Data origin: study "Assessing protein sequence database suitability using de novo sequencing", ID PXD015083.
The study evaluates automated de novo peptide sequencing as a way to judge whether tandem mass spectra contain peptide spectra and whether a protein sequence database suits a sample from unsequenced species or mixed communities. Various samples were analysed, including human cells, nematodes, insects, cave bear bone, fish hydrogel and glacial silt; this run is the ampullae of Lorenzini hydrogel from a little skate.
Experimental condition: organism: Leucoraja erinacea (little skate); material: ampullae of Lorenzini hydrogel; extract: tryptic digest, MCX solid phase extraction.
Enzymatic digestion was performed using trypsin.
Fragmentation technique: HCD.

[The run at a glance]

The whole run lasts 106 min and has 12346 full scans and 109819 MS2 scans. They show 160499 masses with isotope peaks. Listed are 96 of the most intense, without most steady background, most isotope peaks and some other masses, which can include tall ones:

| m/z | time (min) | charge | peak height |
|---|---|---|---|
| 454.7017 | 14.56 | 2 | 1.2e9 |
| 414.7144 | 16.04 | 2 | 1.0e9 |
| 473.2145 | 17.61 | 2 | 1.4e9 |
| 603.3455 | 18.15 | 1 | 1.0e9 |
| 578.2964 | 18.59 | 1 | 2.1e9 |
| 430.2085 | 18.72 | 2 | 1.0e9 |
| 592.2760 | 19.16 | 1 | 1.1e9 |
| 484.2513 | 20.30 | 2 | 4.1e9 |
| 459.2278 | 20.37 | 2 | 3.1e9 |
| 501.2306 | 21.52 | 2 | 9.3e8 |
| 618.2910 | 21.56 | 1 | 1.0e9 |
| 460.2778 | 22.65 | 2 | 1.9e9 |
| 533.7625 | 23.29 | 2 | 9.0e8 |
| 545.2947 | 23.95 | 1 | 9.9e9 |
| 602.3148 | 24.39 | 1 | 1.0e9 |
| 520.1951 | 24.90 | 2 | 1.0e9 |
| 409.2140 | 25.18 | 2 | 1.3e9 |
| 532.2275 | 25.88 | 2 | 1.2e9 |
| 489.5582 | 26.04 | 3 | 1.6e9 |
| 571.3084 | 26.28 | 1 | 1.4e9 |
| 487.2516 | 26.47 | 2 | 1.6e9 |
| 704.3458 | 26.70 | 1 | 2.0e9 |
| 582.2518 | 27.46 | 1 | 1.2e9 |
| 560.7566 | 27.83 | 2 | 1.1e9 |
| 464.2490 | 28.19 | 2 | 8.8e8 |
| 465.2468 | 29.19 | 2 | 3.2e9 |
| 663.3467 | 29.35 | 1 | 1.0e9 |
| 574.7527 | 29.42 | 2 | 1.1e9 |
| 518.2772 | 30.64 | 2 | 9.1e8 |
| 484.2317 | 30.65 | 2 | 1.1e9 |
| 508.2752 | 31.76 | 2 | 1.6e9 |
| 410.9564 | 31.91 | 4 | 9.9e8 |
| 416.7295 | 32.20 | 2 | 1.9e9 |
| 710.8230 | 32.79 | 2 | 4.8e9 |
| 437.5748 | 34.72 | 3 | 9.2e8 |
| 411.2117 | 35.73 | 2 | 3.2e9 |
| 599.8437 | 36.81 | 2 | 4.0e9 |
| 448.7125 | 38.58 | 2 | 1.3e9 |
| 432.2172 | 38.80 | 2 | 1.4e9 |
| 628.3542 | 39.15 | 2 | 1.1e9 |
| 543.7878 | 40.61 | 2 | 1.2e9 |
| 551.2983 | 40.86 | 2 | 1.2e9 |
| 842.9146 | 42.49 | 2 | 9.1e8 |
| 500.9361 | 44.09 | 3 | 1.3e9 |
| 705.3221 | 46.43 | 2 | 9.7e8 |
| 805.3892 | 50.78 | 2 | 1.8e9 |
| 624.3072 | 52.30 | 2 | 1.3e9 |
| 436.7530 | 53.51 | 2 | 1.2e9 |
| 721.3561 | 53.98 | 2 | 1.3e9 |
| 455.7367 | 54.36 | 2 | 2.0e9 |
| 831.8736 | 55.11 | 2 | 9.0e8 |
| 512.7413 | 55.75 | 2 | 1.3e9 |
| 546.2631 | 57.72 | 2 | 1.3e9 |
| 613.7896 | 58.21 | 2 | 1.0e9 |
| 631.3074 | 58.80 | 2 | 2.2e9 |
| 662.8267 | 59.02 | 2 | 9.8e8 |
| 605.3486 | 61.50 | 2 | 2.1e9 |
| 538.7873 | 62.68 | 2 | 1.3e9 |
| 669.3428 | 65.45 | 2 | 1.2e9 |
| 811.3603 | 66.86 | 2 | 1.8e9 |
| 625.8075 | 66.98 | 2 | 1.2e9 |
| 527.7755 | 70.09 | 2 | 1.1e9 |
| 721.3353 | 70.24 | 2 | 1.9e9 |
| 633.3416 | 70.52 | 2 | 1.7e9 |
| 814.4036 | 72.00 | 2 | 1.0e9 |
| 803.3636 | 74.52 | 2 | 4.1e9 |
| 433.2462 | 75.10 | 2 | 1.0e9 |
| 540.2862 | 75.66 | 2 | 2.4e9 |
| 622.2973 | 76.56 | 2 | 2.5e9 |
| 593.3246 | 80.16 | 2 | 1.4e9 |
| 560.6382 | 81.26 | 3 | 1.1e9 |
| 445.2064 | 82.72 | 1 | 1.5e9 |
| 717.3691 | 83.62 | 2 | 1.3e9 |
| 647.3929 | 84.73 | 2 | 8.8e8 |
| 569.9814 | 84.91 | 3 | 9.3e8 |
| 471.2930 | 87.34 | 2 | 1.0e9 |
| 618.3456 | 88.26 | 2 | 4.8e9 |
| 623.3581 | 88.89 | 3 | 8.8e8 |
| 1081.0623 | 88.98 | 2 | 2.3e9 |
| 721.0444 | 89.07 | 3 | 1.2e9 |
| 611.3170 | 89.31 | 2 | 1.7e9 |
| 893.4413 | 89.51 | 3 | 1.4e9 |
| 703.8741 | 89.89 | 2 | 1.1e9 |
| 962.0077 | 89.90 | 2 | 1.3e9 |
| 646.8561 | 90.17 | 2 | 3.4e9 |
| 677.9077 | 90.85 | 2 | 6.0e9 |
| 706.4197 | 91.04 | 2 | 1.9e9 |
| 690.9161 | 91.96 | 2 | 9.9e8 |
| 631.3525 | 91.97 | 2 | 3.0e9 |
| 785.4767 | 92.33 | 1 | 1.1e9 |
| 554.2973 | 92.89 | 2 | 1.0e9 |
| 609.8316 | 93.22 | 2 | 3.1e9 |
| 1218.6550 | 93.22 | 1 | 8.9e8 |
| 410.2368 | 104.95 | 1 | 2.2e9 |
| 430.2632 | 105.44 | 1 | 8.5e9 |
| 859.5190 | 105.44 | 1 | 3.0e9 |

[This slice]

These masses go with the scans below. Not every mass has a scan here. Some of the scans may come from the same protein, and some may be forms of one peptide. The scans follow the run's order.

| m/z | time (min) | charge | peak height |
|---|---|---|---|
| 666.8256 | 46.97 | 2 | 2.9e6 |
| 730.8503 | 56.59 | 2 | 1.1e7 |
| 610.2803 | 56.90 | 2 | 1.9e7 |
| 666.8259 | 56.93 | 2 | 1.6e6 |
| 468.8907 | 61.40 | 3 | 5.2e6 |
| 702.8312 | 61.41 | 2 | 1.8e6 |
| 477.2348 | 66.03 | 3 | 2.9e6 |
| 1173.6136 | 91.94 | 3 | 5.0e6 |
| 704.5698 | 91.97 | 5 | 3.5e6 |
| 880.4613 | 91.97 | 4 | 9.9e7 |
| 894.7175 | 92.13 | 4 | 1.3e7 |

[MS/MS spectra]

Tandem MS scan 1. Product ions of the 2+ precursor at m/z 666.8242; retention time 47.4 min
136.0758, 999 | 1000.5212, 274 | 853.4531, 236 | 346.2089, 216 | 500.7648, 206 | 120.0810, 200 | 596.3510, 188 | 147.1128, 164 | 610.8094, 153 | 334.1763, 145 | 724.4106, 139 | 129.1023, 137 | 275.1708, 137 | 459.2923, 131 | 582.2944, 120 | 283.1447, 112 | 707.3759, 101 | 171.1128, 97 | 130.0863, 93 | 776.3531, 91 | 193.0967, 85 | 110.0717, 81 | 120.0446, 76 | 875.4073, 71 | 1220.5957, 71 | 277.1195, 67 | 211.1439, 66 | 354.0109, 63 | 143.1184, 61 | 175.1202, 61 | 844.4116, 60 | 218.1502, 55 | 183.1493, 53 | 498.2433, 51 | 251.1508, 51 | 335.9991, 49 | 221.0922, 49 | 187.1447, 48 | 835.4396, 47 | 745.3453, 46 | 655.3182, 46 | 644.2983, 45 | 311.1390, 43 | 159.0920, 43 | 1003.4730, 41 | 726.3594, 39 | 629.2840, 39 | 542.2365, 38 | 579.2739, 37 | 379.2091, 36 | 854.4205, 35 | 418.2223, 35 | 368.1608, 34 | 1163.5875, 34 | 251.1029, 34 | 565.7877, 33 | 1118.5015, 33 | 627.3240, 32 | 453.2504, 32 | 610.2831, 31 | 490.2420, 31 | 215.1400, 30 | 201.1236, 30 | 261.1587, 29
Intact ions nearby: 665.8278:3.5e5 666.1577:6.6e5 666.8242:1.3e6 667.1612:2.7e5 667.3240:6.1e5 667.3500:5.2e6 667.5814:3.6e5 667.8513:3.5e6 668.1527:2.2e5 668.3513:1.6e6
Interpreted peaks:
mz,ion
110.0717,immonium H
120.0810,immonium F
175.1202,y1
187.1447,a2
215.1400,b2
498.2433,y4
610.2831,y10++
629.2840,y5
776.3531,y6
1003.4730,y8
1118.5015,y9
Call: ITDNLFMHGER
How sure: 0.90

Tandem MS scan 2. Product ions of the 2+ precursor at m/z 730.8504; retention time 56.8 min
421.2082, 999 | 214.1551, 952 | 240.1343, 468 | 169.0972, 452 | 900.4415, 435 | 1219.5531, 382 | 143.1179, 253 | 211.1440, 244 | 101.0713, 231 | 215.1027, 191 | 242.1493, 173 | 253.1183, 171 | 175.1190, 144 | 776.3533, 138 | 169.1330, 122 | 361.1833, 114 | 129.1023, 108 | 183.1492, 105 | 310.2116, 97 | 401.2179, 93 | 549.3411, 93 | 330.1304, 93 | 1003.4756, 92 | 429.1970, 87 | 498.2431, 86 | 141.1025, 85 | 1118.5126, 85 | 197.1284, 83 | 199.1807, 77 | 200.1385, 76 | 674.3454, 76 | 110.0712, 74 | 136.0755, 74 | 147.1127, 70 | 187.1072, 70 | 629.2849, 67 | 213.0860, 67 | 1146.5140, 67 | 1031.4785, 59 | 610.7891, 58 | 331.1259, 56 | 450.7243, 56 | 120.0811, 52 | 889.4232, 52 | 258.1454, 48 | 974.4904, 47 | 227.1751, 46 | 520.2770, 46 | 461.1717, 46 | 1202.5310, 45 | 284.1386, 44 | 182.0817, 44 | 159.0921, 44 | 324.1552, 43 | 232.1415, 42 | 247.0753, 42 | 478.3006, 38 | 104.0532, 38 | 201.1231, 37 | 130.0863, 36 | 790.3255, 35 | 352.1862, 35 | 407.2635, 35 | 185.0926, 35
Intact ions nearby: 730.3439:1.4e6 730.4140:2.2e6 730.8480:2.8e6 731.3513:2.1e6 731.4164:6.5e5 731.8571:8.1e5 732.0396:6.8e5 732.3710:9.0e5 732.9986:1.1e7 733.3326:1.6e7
Against scan 1, the neutral mass is about 128.05 Da heavier. Recurring here: that scan's y1, y4, y5, y6, y8 and y9.
Interpreted peaks:
mz,ion
101.0713,a1
104.0532,immonium M
110.0712,immonium H
120.0811,immonium F
175.1190,y1
214.1551,a2
242.1493,b2
331.1259,internal TDN
361.1833,y3
498.2431,y4
629.2849,y5
776.3533,y6
889.4232,y7
1003.4756,y8
1118.5126,y9
1202.5310,y10-NH3
1219.5531,y10
Call: [Carbamidomethyl]-AITDNLFMHGER
How sure: 0.50

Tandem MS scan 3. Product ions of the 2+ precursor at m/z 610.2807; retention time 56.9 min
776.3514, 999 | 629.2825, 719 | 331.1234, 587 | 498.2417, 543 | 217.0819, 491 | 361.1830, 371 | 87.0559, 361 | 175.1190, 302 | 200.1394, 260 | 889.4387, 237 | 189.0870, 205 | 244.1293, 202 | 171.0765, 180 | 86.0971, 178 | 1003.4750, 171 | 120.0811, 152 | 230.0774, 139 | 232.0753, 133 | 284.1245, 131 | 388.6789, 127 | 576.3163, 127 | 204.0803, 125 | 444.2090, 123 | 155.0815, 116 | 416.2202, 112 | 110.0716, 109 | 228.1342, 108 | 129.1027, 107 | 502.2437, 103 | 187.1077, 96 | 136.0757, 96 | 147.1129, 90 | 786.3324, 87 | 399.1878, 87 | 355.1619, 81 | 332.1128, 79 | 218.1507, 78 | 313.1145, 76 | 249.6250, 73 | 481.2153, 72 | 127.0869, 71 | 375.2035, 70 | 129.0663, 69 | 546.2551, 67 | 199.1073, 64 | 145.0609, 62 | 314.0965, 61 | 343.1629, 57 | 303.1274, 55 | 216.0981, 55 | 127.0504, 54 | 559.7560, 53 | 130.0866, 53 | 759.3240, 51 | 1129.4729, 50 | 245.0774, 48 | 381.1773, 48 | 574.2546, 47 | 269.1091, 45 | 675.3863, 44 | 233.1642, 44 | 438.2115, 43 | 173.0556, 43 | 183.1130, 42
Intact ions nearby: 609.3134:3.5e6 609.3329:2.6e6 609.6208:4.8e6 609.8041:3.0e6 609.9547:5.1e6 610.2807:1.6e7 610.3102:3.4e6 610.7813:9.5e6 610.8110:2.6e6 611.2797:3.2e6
Compared with scan 1, this peptide measures about 113.09 Da lighter. Shared peaks include that scan's y1, y4, y5, y6 and y8.
Interpreted peaks:
mz,ion
86.0971,immonium L/I
87.0559,immonium N
110.0716,immonium H
120.0811,immonium F
175.1190,y1
189.0870,a2
200.1394,internal NL-CO
217.0819,b2
228.1342,internal NL
230.0774,internal DN
269.1091,internal MH
303.1274,a3
313.1145,b3-H2O
314.0965,b3-NH3
331.1234,b3
343.1629,internal DNL
361.1830,y3
375.2035,internal NLF
388.6789,y6++
444.2090,b4
481.2153,y4-NH3
498.2417,y4
502.2437,y8++
559.7560,y9++
574.2546,b5-NH3
629.2825,y5
759.3240,y6-NH3
776.3514,y6
889.4387,y7
1003.4750,y8
Call: TDNLFMHGER
How sure: 0.99

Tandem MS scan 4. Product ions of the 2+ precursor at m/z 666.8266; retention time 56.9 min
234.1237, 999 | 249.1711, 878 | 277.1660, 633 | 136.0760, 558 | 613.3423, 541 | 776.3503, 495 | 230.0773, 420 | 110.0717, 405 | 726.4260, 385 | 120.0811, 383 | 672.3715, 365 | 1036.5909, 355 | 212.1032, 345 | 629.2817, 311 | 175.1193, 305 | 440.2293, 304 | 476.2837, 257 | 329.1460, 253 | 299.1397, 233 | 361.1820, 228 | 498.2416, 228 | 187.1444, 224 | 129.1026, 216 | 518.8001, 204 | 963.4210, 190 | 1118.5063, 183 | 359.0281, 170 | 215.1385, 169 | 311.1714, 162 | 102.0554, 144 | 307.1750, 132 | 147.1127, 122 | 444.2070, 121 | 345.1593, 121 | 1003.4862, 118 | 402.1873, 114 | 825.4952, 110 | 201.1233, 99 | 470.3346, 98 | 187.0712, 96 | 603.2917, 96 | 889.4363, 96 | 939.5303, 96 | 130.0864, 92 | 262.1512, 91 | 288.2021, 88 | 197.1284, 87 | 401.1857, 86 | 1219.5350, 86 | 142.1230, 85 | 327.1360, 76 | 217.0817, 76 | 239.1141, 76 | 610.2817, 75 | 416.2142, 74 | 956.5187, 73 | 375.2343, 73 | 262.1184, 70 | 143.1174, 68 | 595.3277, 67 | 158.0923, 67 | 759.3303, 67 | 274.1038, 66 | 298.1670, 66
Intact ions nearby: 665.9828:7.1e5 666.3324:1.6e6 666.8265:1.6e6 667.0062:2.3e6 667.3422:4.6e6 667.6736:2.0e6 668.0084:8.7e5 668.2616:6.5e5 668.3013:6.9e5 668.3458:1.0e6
Same precursor as scan 1, but 10 min later. Recurring here: that scan's b2, y1, y4, y5, y6, y8, y9 and y10++.
Interpreted peaks:
mz,ion
102.0554,immonium E
110.0717,immonium H
120.0811,immonium F
158.0923,y1-NH3
175.1193,y1
187.1444,a2
197.1284,b2-H2O
215.1385,b2
361.1820,y3
416.2142,a4
444.2070,b4
498.2416,y4
610.2817,y10++
629.2817,y5
759.3303,y6-NH3
776.3503,y6
889.4363,y7
1003.4862,y8
1118.5063,y9
1219.5350,y10
Call: ITDNLFMHGER
How sure: 0.90

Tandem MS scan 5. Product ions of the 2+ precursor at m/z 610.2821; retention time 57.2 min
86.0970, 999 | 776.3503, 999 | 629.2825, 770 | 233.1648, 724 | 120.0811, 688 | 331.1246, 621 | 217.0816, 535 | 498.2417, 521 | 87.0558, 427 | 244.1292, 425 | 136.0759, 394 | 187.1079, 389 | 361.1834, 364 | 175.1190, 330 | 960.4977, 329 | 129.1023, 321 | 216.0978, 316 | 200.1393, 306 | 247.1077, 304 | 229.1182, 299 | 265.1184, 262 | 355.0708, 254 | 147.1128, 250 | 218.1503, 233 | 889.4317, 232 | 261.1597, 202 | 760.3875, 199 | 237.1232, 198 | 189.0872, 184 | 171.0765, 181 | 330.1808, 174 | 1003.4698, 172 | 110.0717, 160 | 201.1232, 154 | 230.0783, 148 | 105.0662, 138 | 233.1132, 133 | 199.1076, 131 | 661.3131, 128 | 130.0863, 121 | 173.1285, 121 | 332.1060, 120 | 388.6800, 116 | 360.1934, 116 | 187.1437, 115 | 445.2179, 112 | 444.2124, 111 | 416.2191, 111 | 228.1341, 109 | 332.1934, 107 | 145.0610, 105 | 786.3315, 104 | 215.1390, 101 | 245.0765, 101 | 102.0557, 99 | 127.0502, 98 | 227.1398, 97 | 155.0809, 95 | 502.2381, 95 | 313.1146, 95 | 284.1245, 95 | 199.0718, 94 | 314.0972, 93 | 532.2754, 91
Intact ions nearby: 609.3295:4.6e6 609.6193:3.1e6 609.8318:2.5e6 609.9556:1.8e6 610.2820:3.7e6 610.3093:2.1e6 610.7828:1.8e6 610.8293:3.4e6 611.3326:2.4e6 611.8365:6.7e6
The same precursor as scan 3 and at about the same time. The peaks in common include scan 3's y3, y4, y5, y6, y6++, y7, y8 and y8++.
Interpreted peaks:
mz,ion
86.0970,immonium L/I
87.0558,immonium N
102.0557,immonium E
110.0717,immonium H
120.0811,immonium F
175.1190,y1
189.0872,a2
199.0718,b2-H2O
200.1393,internal NL-CO
217.0816,b2
228.1341,internal NL
230.0783,internal DN
233.1648,internal LF-CO
261.1597,internal LF
313.1146,b3-H2O
314.0972,b3-NH3
331.1246,b3
361.1834,y3
388.6800,y6++
444.2124,b4
445.2179,y7++
498.2417,y4
502.2381,y8++
629.2825,y5
776.3503,y6
889.4317,y7
1003.4698,y8
Call: TDNLFMHGER
How sure: 0.99

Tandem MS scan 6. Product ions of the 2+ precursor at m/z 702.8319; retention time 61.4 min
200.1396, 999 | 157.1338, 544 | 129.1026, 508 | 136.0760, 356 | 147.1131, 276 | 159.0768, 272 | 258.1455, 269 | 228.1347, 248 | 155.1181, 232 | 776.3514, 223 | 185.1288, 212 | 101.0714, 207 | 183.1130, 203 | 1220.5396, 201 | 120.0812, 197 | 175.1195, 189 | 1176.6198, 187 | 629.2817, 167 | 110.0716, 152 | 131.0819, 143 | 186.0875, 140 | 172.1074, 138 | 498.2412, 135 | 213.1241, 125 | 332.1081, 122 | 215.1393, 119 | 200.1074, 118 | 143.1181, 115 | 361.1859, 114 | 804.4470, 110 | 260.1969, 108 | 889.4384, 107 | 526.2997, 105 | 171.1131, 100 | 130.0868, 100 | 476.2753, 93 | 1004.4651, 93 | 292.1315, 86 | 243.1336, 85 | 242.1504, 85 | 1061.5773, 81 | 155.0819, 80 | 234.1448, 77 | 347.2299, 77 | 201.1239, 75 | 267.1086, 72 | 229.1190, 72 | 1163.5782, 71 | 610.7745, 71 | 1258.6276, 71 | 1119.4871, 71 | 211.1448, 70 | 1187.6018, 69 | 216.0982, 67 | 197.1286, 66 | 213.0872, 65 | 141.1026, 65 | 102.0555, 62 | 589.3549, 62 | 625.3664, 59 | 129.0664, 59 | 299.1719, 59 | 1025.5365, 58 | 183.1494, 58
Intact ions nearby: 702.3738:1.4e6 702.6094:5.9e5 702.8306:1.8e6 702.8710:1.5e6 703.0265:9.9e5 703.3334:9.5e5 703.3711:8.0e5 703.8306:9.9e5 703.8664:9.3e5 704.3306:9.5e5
Relative to scan 4, this peptide measures about 72.01 Da heavier. Recurring here: that scan's y1, y3, y4, y5, y6 and y7.
Interpreted peaks:
mz,ion
102.0555,immonium E
110.0716,immonium H
120.0812,immonium F
157.1338,a2
175.1195,y1
185.1288,b2
332.1081,internal TDN[Deamidated]
361.1859,y3
498.2412,y4
610.7745,y10++
629.2817,y5
776.3514,y6
889.4384,y7
1004.4651,y8
1119.4871,y9
1220.5396,y10
Call: AITDN[Deamidated]LFMHGER
How sure: 0.99

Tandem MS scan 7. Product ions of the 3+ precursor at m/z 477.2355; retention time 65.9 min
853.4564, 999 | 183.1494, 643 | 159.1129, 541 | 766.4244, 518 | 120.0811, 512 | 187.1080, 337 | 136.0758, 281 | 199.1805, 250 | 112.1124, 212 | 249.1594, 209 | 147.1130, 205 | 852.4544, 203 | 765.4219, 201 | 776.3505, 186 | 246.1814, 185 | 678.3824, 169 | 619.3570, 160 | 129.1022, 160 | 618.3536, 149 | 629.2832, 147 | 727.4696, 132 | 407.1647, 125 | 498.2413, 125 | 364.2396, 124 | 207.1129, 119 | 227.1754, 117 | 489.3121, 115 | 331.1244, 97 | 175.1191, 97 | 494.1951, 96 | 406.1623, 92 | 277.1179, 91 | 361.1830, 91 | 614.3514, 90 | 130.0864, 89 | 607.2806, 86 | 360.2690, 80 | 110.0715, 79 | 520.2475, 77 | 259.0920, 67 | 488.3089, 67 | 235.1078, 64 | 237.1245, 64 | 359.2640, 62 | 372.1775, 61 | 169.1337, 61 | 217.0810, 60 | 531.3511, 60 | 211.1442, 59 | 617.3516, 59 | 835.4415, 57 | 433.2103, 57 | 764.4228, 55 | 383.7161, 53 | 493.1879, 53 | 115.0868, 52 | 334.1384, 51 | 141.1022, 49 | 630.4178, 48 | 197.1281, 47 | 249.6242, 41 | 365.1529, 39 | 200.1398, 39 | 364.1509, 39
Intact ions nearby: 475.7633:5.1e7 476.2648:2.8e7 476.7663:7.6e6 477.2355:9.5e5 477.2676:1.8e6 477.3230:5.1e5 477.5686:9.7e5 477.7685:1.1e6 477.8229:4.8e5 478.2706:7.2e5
Compared with scan 6, the neutral mass is about 25.04 Da heavier. Shared peaks include that scan's y1, y3, y4, y5 and y6.
Interpreted peaks:
mz,ion
110.0715,immonium H
120.0811,immonium F
175.1191,y1
183.1494,a2
211.1442,b2
249.6242,y4++
331.1244,internal TDN
361.1830,y3
498.2413,y4
629.2832,y5
776.3505,y6
Call: [Delta:H(2)C(2)]-AITDNLFMHGER
How sure: 0.65

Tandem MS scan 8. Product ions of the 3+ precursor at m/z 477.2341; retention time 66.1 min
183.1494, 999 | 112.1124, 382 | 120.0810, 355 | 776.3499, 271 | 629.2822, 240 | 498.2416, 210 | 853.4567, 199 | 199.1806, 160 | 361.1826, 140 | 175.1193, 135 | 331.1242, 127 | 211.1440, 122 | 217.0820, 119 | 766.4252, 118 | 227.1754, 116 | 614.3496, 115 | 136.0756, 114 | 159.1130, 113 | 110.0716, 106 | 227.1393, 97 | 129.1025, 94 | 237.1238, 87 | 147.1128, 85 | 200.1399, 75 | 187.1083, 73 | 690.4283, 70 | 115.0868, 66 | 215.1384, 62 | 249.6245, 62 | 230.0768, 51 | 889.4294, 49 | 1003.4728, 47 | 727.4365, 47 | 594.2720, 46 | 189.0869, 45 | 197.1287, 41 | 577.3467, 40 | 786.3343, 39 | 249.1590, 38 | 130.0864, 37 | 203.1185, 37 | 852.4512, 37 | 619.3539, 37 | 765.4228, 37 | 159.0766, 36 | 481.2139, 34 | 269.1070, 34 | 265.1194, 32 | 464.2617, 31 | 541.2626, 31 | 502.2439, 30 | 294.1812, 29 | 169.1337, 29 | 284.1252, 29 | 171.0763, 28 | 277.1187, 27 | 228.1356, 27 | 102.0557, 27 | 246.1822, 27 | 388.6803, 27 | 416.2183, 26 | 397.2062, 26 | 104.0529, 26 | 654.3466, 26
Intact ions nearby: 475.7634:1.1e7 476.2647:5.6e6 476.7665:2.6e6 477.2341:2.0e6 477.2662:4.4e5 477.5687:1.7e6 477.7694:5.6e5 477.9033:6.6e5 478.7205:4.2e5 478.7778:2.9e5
Compared with scan 6, this peptide measures about 25.03 Da heavier. Recurring here: that scan's y1, y3, y4, y5, y6 and y7.
Interpreted peaks:
mz,ion
102.0557,immonium E
104.0529,immonium M
110.0716,immonium H
120.0810,immonium F
175.1193,y1
183.1494,a2
189.0869,internal TD-CO
197.1287,internal IT-H2O
200.1399,internal NL-CO
211.1440,b2
215.1384,internal IT
217.0820,internal TD
228.1356,internal NL
230.0768,internal DN
249.6245,y4++
269.1070,internal MH
294.1812,b3-H2O
331.1242,internal TDN
361.1826,y3
388.6803,y6++
481.2139,y4-NH3
498.2416,y4
502.2439,y8++
541.2626,b5
629.2822,y5
654.3466,b6
776.3499,y6
889.4294,y7
1003.4728,y8
Call: [Delta:H(2)C(2)]-AITDNLFMHGER
How sure: 0.85

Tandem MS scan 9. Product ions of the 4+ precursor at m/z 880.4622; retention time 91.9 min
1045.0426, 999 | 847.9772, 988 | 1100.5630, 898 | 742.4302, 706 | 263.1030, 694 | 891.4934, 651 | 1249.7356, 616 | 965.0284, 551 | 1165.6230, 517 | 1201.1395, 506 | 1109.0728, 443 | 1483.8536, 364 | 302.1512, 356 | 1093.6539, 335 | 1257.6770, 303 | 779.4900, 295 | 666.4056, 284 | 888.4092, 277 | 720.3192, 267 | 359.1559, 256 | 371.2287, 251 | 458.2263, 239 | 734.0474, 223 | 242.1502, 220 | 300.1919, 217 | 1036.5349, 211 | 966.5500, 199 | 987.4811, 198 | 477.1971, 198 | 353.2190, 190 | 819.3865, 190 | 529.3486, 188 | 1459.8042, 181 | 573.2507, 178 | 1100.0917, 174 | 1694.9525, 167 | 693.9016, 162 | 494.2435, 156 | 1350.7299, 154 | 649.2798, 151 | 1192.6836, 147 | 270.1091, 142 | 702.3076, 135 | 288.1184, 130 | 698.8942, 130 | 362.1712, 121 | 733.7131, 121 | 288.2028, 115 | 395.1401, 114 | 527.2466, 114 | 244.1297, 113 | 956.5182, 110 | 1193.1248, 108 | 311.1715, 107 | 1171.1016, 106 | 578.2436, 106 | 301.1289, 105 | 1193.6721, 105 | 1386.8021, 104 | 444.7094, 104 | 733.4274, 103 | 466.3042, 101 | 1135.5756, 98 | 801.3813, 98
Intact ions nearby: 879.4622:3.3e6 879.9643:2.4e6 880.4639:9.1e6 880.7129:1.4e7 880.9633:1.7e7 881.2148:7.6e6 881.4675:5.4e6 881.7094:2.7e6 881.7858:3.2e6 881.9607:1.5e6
Interpreted peaks:
mz,ion
242.1502,internal LQ
244.1297,internal TAA
263.1030,b2
270.1091,internal DTA-H2O
288.1184,internal DTA
288.2028,y2
300.1919,internal SVL
359.1559,internal DTAA
362.1712,b3
371.2287,internal SVLA
395.1401,internal C[Carbamidomethyl]FS
477.1971,b4
529.3486,y4
578.2436,b5
649.2798,b6
666.4056,y5
693.9016,y12++
702.3076,b7-H2O
720.3192,b7
733.4274,y13-H2O++
742.4302,y13++
779.4900,y6
801.3813,b8-H2O
819.3865,b8
847.9772,y15++
888.4092,b9-H2O
891.4934,y16++
956.5182,y17-NH3++
965.0284,y17++
987.4811,b10-H2O
1036.5349,y18-NH3++
1045.0426,y18++
1093.6539,y9
1100.5630,b11-H2O
1109.0728,y19++
1165.6230,y20++
1201.1395,y21++
1249.7356,y11
1257.6770,y22++
1350.7299,y24++
1386.8021,y12
1483.8536,y13
1694.9525,y15
Call: FDVDTAAVSVLALQC[Carbamidomethyl]FSPNPHGVQSVLHQILR
How sure: 0.99

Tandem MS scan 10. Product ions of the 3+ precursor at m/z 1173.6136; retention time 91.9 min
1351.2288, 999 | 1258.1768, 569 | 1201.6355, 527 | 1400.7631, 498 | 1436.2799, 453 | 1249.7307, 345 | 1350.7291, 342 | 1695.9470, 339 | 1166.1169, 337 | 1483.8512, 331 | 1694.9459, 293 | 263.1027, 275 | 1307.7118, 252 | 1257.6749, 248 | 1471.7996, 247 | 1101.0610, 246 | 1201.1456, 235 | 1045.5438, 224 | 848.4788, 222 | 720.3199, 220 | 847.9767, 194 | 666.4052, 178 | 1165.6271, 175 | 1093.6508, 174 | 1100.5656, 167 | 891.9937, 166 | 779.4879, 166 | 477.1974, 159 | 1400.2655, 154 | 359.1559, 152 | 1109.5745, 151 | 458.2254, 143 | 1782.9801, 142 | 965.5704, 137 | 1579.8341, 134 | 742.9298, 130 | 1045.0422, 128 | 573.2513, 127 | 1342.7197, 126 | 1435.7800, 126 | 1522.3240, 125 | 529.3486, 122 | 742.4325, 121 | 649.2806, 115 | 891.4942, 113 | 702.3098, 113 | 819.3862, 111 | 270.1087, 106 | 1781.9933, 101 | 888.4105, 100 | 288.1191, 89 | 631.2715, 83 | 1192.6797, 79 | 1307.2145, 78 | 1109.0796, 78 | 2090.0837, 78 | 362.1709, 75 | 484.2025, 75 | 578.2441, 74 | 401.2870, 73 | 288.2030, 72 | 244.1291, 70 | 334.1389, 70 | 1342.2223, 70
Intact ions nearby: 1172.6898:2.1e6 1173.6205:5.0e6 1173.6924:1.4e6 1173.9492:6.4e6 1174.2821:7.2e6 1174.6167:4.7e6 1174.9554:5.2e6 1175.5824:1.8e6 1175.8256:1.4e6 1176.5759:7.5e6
The same neutral mass as scan 9, at another charge and at about the same time. The peaks in common include that scan's y15++, y16++, y18++, y19++, y20++, y21++, y22++ and y24++.
Interpreted peaks:
mz,ion
244.1291,internal TAA
263.1027,b2
270.1087,internal DTA-H2O
288.1191,internal DTA
288.2030,y2
359.1559,internal DTAA
362.1709,b3
401.2870,y3
477.1974,b4
529.3486,y4
578.2441,b5
631.2715,b6-H2O
649.2806,b6
666.4052,y5
702.3098,b7-H2O
720.3199,b7
742.4325,y13++
742.9298,y13++ M+1
779.4879,y6
819.3862,b8
847.9767,y15++
848.4788,y15++ M+1
888.4105,b9-H2O
891.4942,y16++
891.9937,y16++ M+1
1045.0422,y18++
1045.5438,y18++ M+1
1093.6508,y9
1100.5656,b11-H2O
1109.0796,y19++
1109.5745,y19++ M+1
1165.6271,y20++
1201.1456,y21++
1249.7307,y11
1257.6749,y22++
1258.1768,y22++ M+1
1307.2145,y23++
1342.2223,y24-NH3++
1342.7197,y24-NH3++ M+1
1350.7291,y24++
1351.2288,y24++ M+1
1400.2655,y25++
1400.7631,y25++ M+1
1435.7800,y26++
1483.8512,y13
1694.9459,y15
1695.9470,y15 M+1
1781.9933,y16
Call: FDVDTAAVSVLALQC[Carbamidomethyl]FSPNPHGVQSVLHQILR
How sure: 0.99

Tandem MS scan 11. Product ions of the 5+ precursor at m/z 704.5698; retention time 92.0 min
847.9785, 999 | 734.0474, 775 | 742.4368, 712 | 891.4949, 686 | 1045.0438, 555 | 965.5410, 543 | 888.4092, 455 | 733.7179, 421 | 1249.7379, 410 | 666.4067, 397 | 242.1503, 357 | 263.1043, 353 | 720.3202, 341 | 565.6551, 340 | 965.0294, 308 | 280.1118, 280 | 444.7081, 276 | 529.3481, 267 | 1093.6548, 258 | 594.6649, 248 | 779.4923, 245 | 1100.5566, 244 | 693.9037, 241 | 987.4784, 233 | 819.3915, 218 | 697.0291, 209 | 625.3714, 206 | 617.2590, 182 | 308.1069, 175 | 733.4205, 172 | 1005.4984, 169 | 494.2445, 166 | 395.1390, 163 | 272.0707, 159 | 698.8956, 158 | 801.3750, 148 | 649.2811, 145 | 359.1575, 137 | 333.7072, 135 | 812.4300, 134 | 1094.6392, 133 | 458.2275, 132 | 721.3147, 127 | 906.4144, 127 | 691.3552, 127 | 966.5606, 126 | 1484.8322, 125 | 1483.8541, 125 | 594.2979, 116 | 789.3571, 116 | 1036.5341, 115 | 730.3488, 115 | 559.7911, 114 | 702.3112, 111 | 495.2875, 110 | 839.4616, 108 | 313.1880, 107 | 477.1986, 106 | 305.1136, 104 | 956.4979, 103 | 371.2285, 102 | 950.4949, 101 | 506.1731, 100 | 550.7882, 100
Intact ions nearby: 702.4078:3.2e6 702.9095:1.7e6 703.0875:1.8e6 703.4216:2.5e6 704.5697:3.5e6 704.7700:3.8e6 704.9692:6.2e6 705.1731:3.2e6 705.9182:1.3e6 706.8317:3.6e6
Same neutral mass as scan 10, in a different charge state and at about the same time. The peaks in common include scan 10's y6, y9, y11, y13, y13++, y15++, y16++ and y18++.
Interpreted peaks:
mz,ion
242.1503,internal LQ
263.1043,b2
280.1118,internal C[Carbamidomethyl]F-CO
308.1069,internal C[Carbamidomethyl]F
313.1880,internal ALQ
333.7072,y5++
359.1575,internal DTAA
371.2285,internal SVLA
395.1390,internal C[Carbamidomethyl]FS
477.1986,b4
495.2875,y13+++
529.3481,y4
565.6551,y15+++
594.6649,y16+++
625.3714,y11++
649.2811,b6
666.4067,y5
693.9037,y12++
697.0291,y18+++
702.3112,b7-H2O
720.3202,b7
733.4205,y13-H2O++
742.4368,y13++
779.4923,y6
801.3750,b8-H2O
819.3915,b8
839.4616,y15-NH3++
847.9785,y15++
888.4092,b9-H2O
891.4949,y16++
906.4144,b9
965.0294,y17++
987.4784,b10-H2O
1005.4984,b10
1036.5341,y18-NH3++
1045.0438,y18++
1093.6548,y9
1100.5566,b11-H2O
1249.7379,y11
1483.8541,y13
Call: FDVDTAAVSVLALQC[Carbamidomethyl]FSPNPHGVQSVLHQILR
How sure: 0.99

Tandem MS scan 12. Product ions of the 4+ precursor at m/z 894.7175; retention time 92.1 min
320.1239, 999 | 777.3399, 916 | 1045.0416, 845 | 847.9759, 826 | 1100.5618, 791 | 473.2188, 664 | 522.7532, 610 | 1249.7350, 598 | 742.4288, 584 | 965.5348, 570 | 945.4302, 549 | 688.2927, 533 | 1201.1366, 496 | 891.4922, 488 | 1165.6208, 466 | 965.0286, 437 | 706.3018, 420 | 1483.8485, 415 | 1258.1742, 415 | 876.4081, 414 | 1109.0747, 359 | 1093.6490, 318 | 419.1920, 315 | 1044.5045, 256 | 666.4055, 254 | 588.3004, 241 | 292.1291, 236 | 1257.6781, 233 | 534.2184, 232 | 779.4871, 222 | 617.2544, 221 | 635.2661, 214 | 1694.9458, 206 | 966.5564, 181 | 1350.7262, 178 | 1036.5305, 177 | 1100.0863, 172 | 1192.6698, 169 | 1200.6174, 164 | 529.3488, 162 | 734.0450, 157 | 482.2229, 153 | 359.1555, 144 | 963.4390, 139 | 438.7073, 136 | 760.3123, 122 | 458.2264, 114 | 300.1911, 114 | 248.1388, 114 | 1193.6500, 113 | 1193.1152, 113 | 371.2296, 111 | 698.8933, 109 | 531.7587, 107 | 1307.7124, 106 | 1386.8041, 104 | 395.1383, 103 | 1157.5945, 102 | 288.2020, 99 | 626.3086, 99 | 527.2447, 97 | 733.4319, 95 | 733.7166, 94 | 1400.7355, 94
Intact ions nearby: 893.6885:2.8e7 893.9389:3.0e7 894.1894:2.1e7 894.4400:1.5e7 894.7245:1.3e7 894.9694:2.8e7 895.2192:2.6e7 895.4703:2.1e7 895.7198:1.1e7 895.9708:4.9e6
Compared with scan 9, this peptide measures about 57.02 Da heavier. Shared peaks include scan 9's y16++, y17++, y18++, y19++, y20++, y21++, y22++ and y24++. Moved by the same mass: scan 9's b2 to 320.1239, b3 to 419.1920, b4 to 534.2184, b5 to 635.2661, b6 to 706.3018.
Interpreted peaks:
mz,ion
288.2020,y2
292.1291,a2
300.1911,internal SVL
320.1239,b2
359.1555,internal DTAA
371.2296,internal SVLA
395.1383,internal C[Carbamidomethyl]FS
419.1920,b3
473.2188,internal ALQC[Carbamidomethyl]
529.3488,y4
534.2184,b4
617.2544,b5-H2O
635.2661,b5
666.4055,y5
688.2927,b6-H2O
706.3018,b6
733.4319,y13-H2O++
742.4288,y13++
777.3399,b7
779.4871,y6
847.9759,y15++
876.4081,b8
891.4922,y16++
945.4302,b9-H2O
963.4390,b9
965.0286,y17++
965.5348,y17++ M+1
1036.5305,y18-NH3++
1044.5045,b10-H2O
1045.0416,y18++
1093.6490,y9
1100.5618,y19-NH3++
1109.0747,y19++
1157.5945,b11-H2O
1165.6208,y20++
1201.1366,y21++
1249.7350,y11
1257.6781,y22++
1258.1742,y22++ M+1
1350.7262,y24++
1386.8041,y12
1483.8485,y13
1694.9458,y15
Call: [Carbamidomethyl]-FDVDTAAVSVLALQC[Carbamidomethyl]FSPNPHGVQSVLHQILR
How sure: 0.70

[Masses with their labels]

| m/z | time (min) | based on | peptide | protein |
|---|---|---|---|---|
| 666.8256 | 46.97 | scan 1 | ITDNLFMHGER | TCN1 |
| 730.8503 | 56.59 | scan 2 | [Carbamidomethyl]-AITDNLFMHGER (uncertain) | TCN1, if the peptide is right |
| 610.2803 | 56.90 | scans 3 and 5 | TDNLFMHGER | TCN1 |
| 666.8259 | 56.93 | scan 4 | ITDNLFMHGER | TCN1 |
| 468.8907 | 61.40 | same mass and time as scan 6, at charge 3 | AITDN[Deamidated]LFMHGER | TCN1 |
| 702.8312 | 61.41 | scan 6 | AITDN[Deamidated]LFMHGER | TCN1 |
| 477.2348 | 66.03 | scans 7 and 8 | [Delta:H(2)C(2)]-AITDNLFMHGER | TCN1 |
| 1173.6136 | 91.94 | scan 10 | FDVDTAAVSVLALQC[Carbamidomethyl]FSPNPHGVQSVLHQILR | TCN1 |
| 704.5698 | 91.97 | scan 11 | FDVDTAAVSVLALQC[Carbamidomethyl]FSPNPHGVQSVLHQILR | TCN1 |
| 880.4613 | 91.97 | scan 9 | FDVDTAAVSVLALQC[Carbamidomethyl]FSPNPHGVQSVLHQILR | TCN1 |
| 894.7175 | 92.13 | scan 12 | [Carbamidomethyl]-FDVDTAAVSVLALQC[Carbamidomethyl]FSPNPHGVQSVLHQILR (uncertain) | TCN1, if the peptide is right |

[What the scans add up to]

- Scans 1, 3, 4, 5, 6, 8, 9, 10 and 11: 4 peptides of Transcobalamin 1 (TCN1, A0A0B4UD87, Leucoraja erinaceus). These scans cover residues 169-212 of its 417 residues. Scans 2, 7 and 12 may belong here too.